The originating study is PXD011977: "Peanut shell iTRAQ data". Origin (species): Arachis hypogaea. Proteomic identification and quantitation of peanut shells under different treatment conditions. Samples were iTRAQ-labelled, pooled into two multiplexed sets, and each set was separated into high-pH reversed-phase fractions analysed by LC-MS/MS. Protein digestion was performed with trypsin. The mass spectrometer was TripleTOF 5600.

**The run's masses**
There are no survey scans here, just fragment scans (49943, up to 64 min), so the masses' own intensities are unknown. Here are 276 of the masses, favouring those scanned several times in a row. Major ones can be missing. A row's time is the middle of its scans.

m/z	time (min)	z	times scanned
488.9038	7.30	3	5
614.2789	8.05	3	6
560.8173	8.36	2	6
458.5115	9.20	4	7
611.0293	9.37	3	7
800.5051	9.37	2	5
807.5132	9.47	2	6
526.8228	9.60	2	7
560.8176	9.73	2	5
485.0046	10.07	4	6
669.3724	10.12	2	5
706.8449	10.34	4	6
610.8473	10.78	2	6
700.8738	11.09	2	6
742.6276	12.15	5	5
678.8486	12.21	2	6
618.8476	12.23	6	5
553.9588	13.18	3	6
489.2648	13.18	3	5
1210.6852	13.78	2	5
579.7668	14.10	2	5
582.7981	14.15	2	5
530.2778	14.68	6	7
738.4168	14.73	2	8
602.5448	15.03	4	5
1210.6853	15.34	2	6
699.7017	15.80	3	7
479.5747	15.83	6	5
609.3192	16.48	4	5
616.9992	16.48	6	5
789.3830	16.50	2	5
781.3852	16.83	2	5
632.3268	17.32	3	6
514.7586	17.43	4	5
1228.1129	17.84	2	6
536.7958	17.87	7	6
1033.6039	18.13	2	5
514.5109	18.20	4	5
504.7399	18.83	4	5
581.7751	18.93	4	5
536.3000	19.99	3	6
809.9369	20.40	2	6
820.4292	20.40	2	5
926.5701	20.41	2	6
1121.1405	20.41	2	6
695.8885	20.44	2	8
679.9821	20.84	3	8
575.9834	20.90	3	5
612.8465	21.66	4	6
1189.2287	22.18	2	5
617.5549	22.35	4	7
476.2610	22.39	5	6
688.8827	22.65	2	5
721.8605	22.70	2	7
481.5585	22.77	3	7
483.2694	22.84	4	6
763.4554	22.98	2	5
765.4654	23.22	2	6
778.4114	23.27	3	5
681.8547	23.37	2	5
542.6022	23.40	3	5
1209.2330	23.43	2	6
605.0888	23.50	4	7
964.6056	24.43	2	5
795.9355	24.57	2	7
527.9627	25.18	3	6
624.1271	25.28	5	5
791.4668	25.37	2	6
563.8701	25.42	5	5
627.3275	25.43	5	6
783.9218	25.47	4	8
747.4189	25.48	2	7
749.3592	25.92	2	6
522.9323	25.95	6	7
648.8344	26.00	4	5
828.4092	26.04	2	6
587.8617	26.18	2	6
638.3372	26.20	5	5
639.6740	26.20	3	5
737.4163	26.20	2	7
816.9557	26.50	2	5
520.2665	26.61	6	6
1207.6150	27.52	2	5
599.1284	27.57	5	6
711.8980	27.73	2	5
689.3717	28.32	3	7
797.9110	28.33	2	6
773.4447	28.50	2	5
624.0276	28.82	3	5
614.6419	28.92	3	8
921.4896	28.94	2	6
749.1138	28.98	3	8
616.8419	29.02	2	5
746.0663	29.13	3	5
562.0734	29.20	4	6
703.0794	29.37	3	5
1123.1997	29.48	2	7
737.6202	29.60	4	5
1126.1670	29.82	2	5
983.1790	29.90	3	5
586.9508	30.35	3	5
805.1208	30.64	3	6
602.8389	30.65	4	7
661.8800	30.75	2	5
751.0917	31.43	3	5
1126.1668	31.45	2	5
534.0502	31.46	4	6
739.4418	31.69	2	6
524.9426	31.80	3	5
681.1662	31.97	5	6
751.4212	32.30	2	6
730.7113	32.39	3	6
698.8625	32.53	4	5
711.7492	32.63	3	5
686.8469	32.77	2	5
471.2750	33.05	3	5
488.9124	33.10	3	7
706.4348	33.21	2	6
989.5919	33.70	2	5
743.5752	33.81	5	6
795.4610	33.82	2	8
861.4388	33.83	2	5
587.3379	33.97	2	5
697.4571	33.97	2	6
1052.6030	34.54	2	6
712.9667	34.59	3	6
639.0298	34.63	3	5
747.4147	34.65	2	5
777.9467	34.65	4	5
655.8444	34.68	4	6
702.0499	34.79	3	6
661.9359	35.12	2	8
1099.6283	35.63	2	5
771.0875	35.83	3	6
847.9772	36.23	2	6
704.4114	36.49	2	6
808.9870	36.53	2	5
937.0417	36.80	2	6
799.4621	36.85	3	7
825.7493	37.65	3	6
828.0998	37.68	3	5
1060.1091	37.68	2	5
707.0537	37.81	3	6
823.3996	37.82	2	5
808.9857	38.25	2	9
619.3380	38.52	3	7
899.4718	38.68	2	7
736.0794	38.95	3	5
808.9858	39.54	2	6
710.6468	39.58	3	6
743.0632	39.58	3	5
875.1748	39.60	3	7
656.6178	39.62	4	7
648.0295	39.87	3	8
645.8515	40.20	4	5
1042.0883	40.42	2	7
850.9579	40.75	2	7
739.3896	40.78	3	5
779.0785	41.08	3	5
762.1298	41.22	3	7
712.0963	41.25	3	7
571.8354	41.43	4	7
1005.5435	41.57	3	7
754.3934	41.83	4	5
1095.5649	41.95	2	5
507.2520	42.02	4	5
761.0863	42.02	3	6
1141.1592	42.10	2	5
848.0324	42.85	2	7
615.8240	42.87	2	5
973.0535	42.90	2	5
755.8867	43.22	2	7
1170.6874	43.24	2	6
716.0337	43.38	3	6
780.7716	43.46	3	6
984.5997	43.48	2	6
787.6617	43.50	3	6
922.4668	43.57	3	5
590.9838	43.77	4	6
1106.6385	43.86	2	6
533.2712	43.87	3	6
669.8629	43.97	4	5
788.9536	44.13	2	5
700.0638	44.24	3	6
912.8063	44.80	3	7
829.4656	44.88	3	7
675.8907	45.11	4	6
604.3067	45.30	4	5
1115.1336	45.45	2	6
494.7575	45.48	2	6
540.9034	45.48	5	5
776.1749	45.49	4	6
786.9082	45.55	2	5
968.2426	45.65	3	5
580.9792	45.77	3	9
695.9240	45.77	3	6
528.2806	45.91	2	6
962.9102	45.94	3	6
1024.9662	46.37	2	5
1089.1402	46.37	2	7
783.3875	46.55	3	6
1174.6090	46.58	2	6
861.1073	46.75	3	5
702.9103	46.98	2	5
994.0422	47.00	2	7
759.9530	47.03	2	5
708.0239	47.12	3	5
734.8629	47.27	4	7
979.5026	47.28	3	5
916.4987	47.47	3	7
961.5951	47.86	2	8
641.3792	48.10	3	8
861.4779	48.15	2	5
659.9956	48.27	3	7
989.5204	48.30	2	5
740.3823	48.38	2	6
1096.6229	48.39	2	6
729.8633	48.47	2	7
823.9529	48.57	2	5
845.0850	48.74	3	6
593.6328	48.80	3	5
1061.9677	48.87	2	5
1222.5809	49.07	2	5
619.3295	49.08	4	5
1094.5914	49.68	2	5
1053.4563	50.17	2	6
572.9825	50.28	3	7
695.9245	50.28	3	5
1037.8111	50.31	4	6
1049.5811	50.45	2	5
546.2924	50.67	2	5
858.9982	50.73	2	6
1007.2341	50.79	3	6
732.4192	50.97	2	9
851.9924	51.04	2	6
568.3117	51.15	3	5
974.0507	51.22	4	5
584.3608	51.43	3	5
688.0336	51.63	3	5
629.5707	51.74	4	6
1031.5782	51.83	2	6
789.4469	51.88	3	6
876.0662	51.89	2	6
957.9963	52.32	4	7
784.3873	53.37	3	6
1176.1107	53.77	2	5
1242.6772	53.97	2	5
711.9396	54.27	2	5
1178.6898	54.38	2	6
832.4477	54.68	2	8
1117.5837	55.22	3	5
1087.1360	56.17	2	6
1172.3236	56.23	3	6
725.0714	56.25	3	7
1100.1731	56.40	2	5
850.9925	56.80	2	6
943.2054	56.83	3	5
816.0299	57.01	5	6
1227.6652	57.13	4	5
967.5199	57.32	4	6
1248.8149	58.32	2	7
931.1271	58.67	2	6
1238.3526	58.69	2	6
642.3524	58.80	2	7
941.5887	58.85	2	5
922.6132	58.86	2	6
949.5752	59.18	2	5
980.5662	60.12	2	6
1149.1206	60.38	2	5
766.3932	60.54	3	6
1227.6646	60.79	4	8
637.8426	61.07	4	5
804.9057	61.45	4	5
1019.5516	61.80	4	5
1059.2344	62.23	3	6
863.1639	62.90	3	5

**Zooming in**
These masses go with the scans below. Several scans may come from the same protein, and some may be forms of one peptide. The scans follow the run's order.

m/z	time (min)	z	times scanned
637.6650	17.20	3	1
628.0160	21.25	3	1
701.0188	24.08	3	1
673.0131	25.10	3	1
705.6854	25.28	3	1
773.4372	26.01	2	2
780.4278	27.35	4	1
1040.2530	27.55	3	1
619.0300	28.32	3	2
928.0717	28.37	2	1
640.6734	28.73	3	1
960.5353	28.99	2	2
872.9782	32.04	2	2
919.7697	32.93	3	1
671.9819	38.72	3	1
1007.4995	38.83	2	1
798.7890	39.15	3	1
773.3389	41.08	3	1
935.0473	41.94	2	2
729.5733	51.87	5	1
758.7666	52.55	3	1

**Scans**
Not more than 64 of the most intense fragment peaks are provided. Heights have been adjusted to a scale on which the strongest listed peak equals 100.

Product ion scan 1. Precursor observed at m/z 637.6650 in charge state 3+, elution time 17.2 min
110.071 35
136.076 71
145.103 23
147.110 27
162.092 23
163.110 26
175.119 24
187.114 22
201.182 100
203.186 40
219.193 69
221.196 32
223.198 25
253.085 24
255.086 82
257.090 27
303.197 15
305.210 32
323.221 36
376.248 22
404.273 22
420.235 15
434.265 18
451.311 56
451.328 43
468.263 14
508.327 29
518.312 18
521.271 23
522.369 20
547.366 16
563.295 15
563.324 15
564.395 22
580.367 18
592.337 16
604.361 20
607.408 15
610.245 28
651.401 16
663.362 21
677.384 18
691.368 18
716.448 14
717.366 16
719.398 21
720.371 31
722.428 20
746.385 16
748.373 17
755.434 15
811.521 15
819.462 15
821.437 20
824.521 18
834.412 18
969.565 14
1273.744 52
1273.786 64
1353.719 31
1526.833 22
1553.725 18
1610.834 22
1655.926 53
Annotation: no ion series assigned
What it could be: no reliable match

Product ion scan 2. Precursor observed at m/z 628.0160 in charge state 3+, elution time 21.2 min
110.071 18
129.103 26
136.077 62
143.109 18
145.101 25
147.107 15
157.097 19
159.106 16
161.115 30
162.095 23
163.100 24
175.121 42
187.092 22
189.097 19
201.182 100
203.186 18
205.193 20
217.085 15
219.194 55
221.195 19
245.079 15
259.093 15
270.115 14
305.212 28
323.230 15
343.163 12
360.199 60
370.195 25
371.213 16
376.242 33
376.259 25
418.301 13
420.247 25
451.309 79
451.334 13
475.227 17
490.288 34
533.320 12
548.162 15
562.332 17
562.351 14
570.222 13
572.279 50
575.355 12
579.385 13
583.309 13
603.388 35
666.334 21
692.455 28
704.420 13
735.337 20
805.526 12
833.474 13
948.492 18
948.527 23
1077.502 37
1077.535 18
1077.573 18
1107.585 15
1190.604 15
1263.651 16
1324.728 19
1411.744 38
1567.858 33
Annotation: intact tag 305.212, b1 376.242, y1 451.309, b2 490.288, y2-NH3 562.351, y2 579.385, b3 603.388, y3 692.455, b4 704.420, y4 805.526, b5 833.474, b6 948.492, b7 1077.535, b8 1190.604
What it could be:
- (itraq8)-ANLTEDEILQK(itraq8) (99%)

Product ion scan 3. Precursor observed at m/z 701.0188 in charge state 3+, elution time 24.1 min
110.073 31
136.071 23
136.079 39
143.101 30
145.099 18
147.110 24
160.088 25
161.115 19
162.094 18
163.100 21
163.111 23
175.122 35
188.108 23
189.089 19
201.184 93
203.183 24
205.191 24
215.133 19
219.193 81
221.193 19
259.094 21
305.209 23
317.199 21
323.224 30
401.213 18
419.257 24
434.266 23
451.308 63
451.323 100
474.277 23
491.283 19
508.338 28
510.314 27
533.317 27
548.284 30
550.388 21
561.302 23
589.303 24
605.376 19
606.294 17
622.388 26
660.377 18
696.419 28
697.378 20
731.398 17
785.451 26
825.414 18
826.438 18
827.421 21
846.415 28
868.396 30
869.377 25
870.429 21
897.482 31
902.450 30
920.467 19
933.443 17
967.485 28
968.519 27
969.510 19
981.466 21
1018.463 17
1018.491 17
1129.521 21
Annotation: y1 175.122, b1 419.257, y5 561.302, y6 660.377, y7 731.398, y8 846.415, b6-H2O 902.450, b6 920.467
What it could be:
- (itraq8)-NELDGSFTSDAVAESVR (90%)

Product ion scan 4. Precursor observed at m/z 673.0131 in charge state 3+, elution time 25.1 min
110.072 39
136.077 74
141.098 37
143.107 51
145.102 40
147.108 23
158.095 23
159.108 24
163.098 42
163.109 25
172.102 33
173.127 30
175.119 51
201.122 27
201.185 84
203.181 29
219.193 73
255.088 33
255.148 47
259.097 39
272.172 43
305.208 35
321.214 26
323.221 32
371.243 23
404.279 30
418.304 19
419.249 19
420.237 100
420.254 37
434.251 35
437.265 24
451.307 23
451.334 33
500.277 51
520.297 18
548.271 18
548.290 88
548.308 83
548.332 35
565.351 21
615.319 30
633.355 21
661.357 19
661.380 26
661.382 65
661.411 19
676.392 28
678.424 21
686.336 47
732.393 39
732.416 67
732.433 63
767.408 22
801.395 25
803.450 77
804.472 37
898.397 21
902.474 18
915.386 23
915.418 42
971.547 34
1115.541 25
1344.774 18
Annotation: y1-NH3 158.095, y1 175.119, y2-NH3 255.148, y2 272.172, y3 371.243, b1 420.237, y4 500.277, a2 520.297, b2 548.290, y5 615.319, b3 661.382, y6 686.336, b4 732.416, b5 803.450, y8-NH3 898.397, y8 915.418, b7-H2O 971.547, y10 1115.541
What it could be:
- (itraq8)-DQLAAVSLNDADEVPR (99%)

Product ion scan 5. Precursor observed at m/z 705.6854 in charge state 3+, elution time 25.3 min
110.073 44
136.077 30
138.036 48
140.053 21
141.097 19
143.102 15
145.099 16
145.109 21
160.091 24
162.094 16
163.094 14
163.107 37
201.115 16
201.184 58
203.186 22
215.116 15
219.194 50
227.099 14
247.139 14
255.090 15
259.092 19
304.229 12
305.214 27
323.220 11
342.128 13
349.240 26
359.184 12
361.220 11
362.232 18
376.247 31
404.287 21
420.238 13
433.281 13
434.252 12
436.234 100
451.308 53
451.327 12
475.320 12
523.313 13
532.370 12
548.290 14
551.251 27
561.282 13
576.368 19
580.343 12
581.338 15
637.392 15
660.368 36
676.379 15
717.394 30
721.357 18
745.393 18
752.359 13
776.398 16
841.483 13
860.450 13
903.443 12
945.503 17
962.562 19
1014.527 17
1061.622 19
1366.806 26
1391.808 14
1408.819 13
Annotation: intact tag 305.214, y3 361.220, b2 548.290, y6 660.368, b4 776.398, y8 860.450, b6-NH3 903.443
What it could be:
- (itraq8)-NELDGSFTSEAVAESVR (90%)

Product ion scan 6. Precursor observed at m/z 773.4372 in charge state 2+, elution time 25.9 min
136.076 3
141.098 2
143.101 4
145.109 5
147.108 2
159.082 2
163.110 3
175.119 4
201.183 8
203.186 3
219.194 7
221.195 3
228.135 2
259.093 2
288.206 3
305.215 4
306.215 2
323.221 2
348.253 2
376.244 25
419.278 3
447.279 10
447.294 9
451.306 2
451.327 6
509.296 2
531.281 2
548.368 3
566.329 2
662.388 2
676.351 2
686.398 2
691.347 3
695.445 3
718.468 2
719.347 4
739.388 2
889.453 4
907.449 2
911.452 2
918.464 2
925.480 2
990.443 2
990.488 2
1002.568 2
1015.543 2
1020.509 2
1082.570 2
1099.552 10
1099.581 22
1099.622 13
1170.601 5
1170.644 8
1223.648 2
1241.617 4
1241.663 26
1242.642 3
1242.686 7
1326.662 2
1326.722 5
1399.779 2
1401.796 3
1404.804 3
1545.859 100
Annotation: y1 175.119, int(GLG) 228.135, a1 348.253, b1 376.244, b2 447.294, y5 531.281, y7 719.347, y9 889.453, y11-NH3 1082.570, y11 1099.581, y12 1170.644, p 1545.859
What it could be:
- (itraq8)-AAPLGLGMGGLER (99%)

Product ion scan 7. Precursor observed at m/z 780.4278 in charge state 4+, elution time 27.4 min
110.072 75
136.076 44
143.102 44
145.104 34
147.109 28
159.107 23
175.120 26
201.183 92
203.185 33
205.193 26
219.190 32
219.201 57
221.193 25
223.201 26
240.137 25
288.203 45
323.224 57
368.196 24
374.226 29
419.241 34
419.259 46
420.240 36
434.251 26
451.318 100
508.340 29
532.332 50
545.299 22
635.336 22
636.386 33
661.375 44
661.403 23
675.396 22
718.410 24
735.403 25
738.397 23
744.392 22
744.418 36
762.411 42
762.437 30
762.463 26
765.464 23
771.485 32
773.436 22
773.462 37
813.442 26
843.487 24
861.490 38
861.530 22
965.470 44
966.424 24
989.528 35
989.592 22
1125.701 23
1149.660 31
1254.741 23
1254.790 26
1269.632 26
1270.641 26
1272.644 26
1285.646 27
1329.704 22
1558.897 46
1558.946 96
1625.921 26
Annotation: imm. H 110.072, imm. Y 136.076, int(PAAQ) 368.196, b1 419.259, y8^3 420.240, y1 451.318, y2 508.340, b2 532.332, y3 636.386, b3 661.375, b4-H2O 744.418, b4 762.437, y4 773.462, b5-H2O 843.487, b5 861.490, y21-NH3^2 1285.646, y12 1625.921
What it could be:
- (itraq8)-NIETVQGANVYPAAQQMLIHQGK(itraq8) (99%)

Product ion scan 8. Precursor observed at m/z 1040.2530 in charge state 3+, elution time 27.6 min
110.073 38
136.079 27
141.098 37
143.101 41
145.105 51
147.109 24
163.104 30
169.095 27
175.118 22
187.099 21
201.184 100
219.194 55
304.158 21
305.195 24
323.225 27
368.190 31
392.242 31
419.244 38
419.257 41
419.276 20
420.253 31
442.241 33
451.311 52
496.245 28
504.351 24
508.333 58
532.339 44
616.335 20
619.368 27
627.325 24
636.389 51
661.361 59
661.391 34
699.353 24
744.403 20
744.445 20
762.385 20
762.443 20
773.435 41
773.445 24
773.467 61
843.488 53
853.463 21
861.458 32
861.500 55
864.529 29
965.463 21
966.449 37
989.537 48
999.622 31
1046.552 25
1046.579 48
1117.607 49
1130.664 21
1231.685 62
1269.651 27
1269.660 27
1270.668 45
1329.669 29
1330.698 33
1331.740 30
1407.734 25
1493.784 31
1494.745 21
Same neutral mass as scan 7, in a different charge state and at about the same time. Recurring here: scan 7's b2, b3, b4, b5, y1, y2, y3 and y4.
Annotation: imm. H 110.073, imm. Y 136.079, int(PAAQ) 368.190, b1 419.257, y1 451.311, a2 504.351, y2 508.333, b2 532.339, y3-NH3 619.368, y3 636.389, b3 661.391, b4 762.443, y4 773.467, b5-H2O 843.488, b5 861.500, y6 999.622, b7 1046.579, b8 1117.607, y7 1130.664, b11 1493.784
What it could be:
- (itraq8)-NIETVQGANVYPAAQQMLIHQGK(itraq8) (99%)

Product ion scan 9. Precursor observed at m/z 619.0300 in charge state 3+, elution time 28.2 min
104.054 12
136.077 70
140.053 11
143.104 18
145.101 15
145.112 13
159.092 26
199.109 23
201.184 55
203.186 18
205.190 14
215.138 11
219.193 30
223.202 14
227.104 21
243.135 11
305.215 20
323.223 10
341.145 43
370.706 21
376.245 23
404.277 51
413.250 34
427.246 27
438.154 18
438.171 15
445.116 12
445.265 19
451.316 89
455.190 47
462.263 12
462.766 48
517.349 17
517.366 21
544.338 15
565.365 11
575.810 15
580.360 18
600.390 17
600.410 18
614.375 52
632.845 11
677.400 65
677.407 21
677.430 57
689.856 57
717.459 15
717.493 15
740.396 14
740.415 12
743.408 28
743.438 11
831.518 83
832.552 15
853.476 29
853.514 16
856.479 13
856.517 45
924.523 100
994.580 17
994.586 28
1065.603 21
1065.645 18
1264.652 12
Annotation: imm. Y 136.077, intact tag 305.215, b1 404.277, y1 451.316, b2 517.366, y2 580.360, b3-H2O 600.410, y3 677.407, b4 717.493, b5 831.518, b6 994.586, b7 1065.645
What it could be:
- (itraq8)-VLTVNYALPEK(itraq8) (99%)

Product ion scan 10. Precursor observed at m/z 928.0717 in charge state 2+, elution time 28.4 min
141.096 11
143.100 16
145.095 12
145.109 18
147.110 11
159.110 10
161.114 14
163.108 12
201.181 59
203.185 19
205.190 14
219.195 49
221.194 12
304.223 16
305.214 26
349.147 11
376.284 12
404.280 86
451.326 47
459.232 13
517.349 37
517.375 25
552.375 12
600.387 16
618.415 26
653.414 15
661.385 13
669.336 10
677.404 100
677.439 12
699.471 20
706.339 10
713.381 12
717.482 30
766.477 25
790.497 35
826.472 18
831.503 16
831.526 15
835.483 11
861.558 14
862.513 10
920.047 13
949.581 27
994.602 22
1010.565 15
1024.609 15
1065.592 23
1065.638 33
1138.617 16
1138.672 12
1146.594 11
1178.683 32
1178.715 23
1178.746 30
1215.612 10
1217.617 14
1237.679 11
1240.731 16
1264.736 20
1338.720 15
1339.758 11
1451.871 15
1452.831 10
The same neutral mass as scan 9, at another charge and at about the same time. The peaks in common include scan 9's b1, b2, b4, b5, b6, b7, y1 and y3.
Annotation: intact tag 305.214, a1 376.284, b1 404.280, y1 451.326, b2 517.375, b3 618.415, y3 677.404, b4-H2O 699.471, b4 717.482, y4 790.497, b5 831.526, b6 994.602, y6 1024.609, b7 1065.638, b8 1178.715
What it could be:
- (itraq8)-VLTVNYALPEK(itraq8) (99%)

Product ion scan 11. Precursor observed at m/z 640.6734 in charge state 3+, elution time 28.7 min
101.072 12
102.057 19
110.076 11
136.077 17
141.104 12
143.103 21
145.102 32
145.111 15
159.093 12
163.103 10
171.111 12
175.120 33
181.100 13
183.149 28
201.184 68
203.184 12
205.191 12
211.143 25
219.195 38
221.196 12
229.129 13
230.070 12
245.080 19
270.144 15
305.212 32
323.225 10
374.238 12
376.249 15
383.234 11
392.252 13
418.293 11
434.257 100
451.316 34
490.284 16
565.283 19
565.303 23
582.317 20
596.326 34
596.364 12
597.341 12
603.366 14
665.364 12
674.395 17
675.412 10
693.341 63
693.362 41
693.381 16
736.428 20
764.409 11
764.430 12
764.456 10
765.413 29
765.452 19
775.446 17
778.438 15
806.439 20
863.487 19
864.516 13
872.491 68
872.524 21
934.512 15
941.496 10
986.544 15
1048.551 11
Annotation: imm. Q 101.072, imm. E 102.057, y1 175.120, y2-NH3 229.129, int(PTA) 270.144, intact tag 305.212, b1 434.257, y4 490.284, b2 565.303, y5 603.366, a3 665.364, y6 674.395, b3 693.362, y7 775.446, b4 806.439, y8 872.491, b5 934.512, y9 986.544, b6 1048.551
What it could be:
- (itraq8)-EMQIQNPTAIMIAR (99%)

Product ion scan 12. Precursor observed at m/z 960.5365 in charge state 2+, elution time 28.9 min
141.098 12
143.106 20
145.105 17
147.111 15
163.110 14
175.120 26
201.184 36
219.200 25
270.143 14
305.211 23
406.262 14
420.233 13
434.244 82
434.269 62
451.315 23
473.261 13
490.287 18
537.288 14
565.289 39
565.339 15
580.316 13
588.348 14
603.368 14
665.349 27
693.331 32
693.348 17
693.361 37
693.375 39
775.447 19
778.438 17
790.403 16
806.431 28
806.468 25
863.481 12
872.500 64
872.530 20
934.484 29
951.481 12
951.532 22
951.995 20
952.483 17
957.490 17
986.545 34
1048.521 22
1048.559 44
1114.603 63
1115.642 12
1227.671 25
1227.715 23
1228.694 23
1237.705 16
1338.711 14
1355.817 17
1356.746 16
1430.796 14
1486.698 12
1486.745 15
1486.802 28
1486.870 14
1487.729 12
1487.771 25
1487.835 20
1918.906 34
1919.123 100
Same neutral mass as scan 11, at another charge and at about the same time. Recurring here: that scan's b3, b4, y1, y4, y5, y7, y8 and y9.
Annotation: y1 175.120, int(PTA) 270.143, intact tag 305.211, a1 406.262, y4-NH3 473.261, y4 490.287, b2 565.289, y5 603.368, a3 665.349, b3 693.361, y7 775.447, a4 778.438, b4 806.431, y8 872.500, b5 934.484, p-H2O^2 951.532, p-NH3^2 951.995, y9 986.545, b6 1048.521, y10 1114.603, y11 1227.671, y12-NH3 1338.711, y13 1486.802
What it could be:
- (itraq8)-EMQIQNPTAIMIAR (99%)

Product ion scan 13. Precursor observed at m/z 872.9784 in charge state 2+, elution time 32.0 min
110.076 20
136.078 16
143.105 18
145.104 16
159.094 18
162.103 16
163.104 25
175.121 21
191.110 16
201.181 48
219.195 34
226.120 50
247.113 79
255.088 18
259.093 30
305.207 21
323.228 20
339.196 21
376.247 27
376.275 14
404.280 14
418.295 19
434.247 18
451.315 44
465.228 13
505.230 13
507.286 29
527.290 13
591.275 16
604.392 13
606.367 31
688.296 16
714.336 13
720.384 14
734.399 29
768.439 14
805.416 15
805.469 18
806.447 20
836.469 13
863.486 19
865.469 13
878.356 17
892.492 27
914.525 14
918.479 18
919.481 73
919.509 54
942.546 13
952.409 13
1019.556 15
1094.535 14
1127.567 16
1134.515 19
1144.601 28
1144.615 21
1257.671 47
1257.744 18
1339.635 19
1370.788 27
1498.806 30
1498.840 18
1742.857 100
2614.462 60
Annotation: y2 247.113, b1 376.247, b2 507.286, b3 606.367, b5 805.469, b6 919.509, b8-NH3 1127.567, b8 1144.615, b9 1257.671, b10 1370.788, b11 1498.840
What it could be:
- (itraq8)-AMVQANPQILQPM (99%)

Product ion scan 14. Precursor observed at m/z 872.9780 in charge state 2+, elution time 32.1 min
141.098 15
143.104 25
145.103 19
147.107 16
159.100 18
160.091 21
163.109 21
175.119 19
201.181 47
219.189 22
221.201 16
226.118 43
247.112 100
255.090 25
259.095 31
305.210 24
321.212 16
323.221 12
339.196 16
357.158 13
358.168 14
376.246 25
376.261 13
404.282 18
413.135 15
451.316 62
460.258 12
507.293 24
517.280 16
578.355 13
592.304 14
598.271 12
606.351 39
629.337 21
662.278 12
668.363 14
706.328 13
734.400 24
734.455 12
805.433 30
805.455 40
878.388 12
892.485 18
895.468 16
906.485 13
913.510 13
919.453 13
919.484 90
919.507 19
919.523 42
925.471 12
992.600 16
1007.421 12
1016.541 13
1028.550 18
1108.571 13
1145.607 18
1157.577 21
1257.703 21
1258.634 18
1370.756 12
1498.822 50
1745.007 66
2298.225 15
The same precursor as scan 13 and at about the same time. Shared peaks include scan 13's b1, b2, b5, b6, b11 and y2.
Annotation: y2 247.112, intact tag 305.210, y3-H2O 357.158, b1 376.246, b2 507.293, a3 578.355, b3 606.351, b5 805.455, b6 919.507, b7 1016.541, b9 1257.703, b10 1370.756, b11 1498.822
What it could be:
- (itraq8)-AMVQANPQILQPM (99%)

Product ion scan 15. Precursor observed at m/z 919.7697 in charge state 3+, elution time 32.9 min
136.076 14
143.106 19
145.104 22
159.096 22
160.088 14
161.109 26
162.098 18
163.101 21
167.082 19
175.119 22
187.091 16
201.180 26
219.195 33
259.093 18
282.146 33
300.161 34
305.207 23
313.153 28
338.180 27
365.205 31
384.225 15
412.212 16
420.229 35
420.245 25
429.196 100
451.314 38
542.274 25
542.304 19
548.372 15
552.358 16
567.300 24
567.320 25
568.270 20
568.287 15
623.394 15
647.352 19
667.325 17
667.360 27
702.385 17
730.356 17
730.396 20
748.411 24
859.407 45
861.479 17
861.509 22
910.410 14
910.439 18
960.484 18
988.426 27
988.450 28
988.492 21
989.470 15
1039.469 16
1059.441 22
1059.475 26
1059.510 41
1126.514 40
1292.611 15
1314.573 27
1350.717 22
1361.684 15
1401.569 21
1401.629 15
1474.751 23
Annotation: imm. Y 136.076, y1 175.119, y2 338.180, b1 420.245, b2 567.300, y4 568.270, a3 702.385, b4 859.407, y7 910.439, b5 988.450, y8 1039.469, b6 1059.510, y9 1126.514, y11 1314.573, y12 1401.569
What it could be:
- (itraq8)-DFYEEAPSISGMSEQDVTEYR (99%)

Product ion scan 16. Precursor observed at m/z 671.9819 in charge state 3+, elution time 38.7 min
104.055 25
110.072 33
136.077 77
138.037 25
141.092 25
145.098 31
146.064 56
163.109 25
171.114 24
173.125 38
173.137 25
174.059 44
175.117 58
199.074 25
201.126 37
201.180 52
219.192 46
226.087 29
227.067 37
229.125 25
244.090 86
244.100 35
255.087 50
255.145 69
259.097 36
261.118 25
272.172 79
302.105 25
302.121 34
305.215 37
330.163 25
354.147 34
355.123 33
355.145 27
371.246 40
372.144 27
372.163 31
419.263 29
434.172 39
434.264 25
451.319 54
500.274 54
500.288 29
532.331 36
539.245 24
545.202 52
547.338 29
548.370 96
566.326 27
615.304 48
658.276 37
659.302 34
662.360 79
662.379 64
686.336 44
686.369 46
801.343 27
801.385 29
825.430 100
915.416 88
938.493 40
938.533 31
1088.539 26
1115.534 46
Against scan 4, the neutral mass is about 3.09 Da lighter. Shared peaks include scan 4's y1, y2, y3, y4, y5, y6, y8 and y10. Moved by the same mass: scan 4's b2 to 545.202 (b4 here), b3 to 658.276 (b5 here).
Annotation: imm. M 104.055, a1 146.064, b1 174.059, y1 175.117, y2-NH3 255.145, y2 272.172, b2 302.121, y3 371.246, y4 500.288, b4 545.202, y5 615.304, b5 658.276, y6 686.336, y7 801.385, y8 915.416, y10 1115.534
What it could be:
- (ac)-MQDQLAAVSLNDADEVPR (99%)

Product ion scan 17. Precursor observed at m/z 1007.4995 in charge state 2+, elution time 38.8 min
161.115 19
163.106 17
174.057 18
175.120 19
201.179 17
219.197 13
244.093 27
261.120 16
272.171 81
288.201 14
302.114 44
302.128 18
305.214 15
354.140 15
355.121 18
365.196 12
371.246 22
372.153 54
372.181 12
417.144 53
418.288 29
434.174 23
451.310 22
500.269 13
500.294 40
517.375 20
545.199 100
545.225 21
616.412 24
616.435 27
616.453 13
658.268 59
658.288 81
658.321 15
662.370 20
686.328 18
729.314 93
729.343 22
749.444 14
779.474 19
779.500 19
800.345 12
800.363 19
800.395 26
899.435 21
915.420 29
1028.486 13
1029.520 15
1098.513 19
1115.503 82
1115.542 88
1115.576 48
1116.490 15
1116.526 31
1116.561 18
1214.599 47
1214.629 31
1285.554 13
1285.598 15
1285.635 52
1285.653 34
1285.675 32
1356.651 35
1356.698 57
Same neutral mass as scan 16, at another charge and at about the same time. Shared peaks include scan 16's b2, b4, b5, y1, y2, y3, y8 and y10.
Annotation: b1 174.057, y1 175.120, int(QD) 244.093, y2 272.171, b2 302.114, y3 371.246, int(QDQ) 372.153, b3 417.144, b4 545.199, b5 658.288, b6 729.314, b7 800.363, b8 899.435, y8 915.420, y9 1028.486, y10-NH3 1098.513, y10 1115.542, y11 1214.599, y12 1285.635, y13 1356.698
What it could be:
- (ac)-MQDQLAAVSLNDADEVPR (99%)

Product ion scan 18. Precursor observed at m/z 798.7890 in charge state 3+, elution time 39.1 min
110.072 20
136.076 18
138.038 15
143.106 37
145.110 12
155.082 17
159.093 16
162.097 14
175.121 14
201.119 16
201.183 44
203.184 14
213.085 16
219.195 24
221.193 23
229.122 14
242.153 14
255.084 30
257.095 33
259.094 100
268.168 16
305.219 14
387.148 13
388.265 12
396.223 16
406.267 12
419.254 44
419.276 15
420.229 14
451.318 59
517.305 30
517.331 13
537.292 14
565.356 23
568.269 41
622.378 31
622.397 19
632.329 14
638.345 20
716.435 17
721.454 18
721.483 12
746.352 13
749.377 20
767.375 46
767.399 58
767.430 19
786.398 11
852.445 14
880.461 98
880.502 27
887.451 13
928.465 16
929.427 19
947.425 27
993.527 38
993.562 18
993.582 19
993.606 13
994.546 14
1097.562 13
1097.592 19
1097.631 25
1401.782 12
Annotation: int(PGLQ) 396.223, b1 406.267, y1 451.318, b2 537.292, y2 565.356, int(PGLQGD) 568.269, y3 622.378, b3 638.345, y4 721.454, b4-H2O 749.377, b4 767.399, b5 880.461, b6 993.562, y11 1401.782
What it could be:
- (itraq8)-TMTEIIPGLQGDIVGNK(itraq8) (99%)

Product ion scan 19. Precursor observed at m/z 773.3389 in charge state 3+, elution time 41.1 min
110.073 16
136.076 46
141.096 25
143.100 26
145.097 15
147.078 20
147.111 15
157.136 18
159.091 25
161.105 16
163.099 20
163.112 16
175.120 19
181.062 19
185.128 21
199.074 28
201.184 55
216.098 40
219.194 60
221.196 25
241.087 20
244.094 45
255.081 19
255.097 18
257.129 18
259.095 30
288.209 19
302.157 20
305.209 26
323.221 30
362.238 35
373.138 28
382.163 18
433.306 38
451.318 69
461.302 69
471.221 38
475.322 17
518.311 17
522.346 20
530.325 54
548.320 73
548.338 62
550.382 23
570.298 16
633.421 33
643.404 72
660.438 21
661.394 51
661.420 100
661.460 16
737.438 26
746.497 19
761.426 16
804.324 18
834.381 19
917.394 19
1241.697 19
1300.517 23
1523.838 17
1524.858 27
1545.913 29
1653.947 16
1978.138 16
Annotation: imm. H 110.073, imm. Y 136.076, y1 147.078, a2 216.098, b2 244.094, y2-NH3 259.095, b3 373.138, y6 804.324, y10 1300.517
What it could be:
- NEELAANYLLDHMHEFDEQ (65%)

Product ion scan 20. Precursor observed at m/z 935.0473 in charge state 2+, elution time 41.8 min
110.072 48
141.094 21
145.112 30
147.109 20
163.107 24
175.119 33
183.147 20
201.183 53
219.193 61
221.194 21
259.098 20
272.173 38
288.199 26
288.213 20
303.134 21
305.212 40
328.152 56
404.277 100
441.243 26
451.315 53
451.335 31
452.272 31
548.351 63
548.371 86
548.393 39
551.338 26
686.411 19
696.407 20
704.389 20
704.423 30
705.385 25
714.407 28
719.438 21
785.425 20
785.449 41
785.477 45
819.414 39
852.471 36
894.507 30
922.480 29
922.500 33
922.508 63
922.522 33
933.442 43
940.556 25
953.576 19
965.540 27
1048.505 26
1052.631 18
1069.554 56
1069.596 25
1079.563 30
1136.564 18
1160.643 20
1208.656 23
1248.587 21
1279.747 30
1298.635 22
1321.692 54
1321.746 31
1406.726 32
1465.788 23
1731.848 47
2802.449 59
Annotation: intact tag 305.212, b1 404.277, y1 451.315, y2 548.371, b4 852.471, b5 965.540, b6 1079.563, b8 1321.692, y9 1465.788
What it could be:
- (itraq8)-VWFDLNEIPK(itraq8) (90%)
- (itraq8)-VERFEGSVLPK(itraq8) (5%)

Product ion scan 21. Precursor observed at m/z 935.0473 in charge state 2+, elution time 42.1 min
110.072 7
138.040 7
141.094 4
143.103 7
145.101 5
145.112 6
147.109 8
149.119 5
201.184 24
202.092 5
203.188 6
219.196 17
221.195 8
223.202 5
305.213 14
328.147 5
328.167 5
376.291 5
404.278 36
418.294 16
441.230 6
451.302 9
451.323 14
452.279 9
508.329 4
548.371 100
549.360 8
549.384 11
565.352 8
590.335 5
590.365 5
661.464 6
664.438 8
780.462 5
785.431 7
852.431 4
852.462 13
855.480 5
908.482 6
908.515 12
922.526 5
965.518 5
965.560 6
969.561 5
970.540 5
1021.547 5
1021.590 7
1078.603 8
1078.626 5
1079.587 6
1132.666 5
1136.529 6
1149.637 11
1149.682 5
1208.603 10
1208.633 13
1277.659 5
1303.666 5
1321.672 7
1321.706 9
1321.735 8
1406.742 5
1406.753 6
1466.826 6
Same precursor as scan 20 and at about the same time. Shared peaks include that scan's b1, b4, b5, b6, b8, y1 and y2.
Annotation: intact tag 305.213, a1 376.291, b1 404.278, y1 451.323, y2 548.371, b2 590.365, y3 661.464, b4 852.462, b5 965.560, b6 1079.587, y7 1132.666, b7 1208.633, b8 1321.706
What it could be:
- (itraq8)-VWFDLNEIPK(itraq8) (99%)

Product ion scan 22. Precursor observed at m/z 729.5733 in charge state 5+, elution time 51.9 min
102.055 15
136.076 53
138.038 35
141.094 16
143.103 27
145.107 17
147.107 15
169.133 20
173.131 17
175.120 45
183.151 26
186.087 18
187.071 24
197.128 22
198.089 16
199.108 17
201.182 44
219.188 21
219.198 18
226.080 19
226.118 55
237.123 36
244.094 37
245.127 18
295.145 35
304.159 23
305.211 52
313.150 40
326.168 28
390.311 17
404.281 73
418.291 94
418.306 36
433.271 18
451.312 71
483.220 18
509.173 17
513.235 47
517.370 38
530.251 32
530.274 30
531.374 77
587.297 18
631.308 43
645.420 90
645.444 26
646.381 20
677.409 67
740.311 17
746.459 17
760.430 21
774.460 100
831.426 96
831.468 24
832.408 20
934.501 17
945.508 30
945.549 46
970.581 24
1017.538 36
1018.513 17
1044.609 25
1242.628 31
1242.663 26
Annotation: imm. E 102.055, y1 175.120, int(EGG-H2O) 226.080, int(EGG) 244.094, y2 304.159, intact tag 305.211, int(PQS) 313.150, int(EPV) 326.168, b1 418.291, y4-NH3 513.235, y4 530.251, b2 531.374, y5 631.308, b3 645.420, b4 774.460, y7 831.426, b6 970.581, y9 1017.538, y11 1242.628
What it could be:
- (itraq8)-LINEPVEGGEGNLFGQLAAGMPQSVTVTPEER (90%)

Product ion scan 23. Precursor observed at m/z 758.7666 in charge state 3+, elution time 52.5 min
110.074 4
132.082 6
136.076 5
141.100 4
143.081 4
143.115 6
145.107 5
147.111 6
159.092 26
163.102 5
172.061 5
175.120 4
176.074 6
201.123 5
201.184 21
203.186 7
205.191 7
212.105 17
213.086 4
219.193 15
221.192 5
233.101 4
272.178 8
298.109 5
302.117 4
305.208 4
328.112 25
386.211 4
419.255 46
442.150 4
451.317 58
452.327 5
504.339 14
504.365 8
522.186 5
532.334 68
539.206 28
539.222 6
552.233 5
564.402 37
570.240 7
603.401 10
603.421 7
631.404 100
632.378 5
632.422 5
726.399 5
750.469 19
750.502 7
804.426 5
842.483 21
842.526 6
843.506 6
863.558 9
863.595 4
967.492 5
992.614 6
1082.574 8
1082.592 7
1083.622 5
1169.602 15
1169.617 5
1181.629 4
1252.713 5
Annotation: imm. W 159.092, int(PD) 213.086, int(PDD) 328.112, b1 419.255, y1 451.317, a2 504.339, b2 532.334, int(PNPDD) 539.206, y2 564.402, int(PDDLE) 570.240, a3 603.421, b3 631.404, y3 750.469, y4 863.558, y5 992.614, b8 1169.617
What it could be:
- (itraq8)-NLVPNPDDLELWLK(itraq8) (99%)

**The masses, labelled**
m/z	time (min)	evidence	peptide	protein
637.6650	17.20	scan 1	unknown	-
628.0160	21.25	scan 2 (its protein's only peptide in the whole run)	(itraq8)-ANLTEDEILQK(itraq8)	cysteine--tRNA ligase (A0A444XXR1) (rests on one peptide)
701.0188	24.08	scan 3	(itraq8)-NELDGSFTSDAVAESVR	a variant or close relative of Glycosyltransferase (A0A444ZVQ8)
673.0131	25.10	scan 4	(itraq8)-DQLAAVSLNDADEVPR	asparagine--tRNA ligase (A0A445A062)
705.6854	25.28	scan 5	(itraq8)-NELDGSFTSEAVAESVR	Glycosyltransferase (A0A444ZVQ8)
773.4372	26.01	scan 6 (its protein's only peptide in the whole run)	(itraq8)-AAPLGLGMGGLER	Ubiquitin-like domain-containing protein (A0A444YG33) (rests on one peptide)
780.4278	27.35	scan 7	(itraq8)-NIETVQGANVYPAAQQMLIHQGK(itraq8)	Ubiquitin receptor RAD23 (A0A445BEN5)
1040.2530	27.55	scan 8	(itraq8)-NIETVQGANVYPAAQQMLIHQGK(itraq8)	Ubiquitin receptor RAD23 (A0A445BEN5)
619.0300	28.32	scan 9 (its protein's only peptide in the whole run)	(itraq8)-VLTVNYALPEK(itraq8)	RRM domain-containing protein (A0A445CUG1) (rests on one peptide)
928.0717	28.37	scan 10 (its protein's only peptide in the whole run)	(itraq8)-VLTVNYALPEK(itraq8)	RRM domain-containing protein (A0A445CUG1) (rests on one peptide)
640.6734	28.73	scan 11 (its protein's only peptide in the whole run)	(itraq8)-EMQIQNPTAIMIAR	T-complex protein 1 subunit zeta (A0A445D9Y2) (rests on one peptide)
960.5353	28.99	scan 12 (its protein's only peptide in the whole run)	(itraq8)-EMQIQNPTAIMIAR	T-complex protein 1 subunit zeta (A0A445D9Y2) (rests on one peptide)
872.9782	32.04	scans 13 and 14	(itraq8)-AMVQANPQILQPM	Ubiquitin receptor RAD23 (A0A445BEN5)
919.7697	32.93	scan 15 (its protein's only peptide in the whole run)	(itraq8)-DFYEEAPSISGMSEQDVTEYR	RNA helicase (A0A445CMR5) (rests on one peptide)
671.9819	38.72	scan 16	(ac)-MQDQLAAVSLNDADEVPR	asparagine--tRNA ligase (A0A445A062)
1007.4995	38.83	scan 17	(ac)-MQDQLAAVSLNDADEVPR	asparagine--tRNA ligase (A0A445A062)
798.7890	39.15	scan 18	(itraq8)-TMTEIIPGLQGDIVGNK(itraq8)	beta-glucosidase (A0A444YE88)
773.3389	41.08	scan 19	NEELAANYLLDHMHEFDEQ (uncertain)	Ubiquitin receptor RAD23 (A0A445BEN5), if the peptide is right
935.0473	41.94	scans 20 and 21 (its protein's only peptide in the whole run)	(itraq8)-VWFDLNEIPK(itraq8)	C2 domain-containing protein (A0A445ECN7) (rests on one peptide)
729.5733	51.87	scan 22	(itraq8)-LINEPVEGGEGNLFGQLAAGMPQSVTVTPEER	Ubiquitin receptor RAD23 (A0A445BEN5)
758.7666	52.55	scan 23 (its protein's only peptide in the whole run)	(itraq8)-NLVPNPDDLELWLK(itraq8)	Isomerase-like protein (Q45W70) (rests on one peptide)

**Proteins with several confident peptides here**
- Scans 3 and 5: 2 peptides of Glycosyltransferase (Ahy_B03g062857, A0A444ZVQ8) or of its close relatives.
- Scans 4, 16 and 17: 2 peptides of asparagine--tRNA ligase (Ahy_B03g064722, A0A445A062). These scans cover residues 1-18 of its 602 residues.
- Scans 7, 8, 13, 14 and 22: 3 peptides of Ubiquitin receptor RAD23 (Ahy_A09g042019, A0A445BEN5). These scans cover residues 29-51, 305-317 and 342-373 of its 417 residues. Scan 19 may belong here too.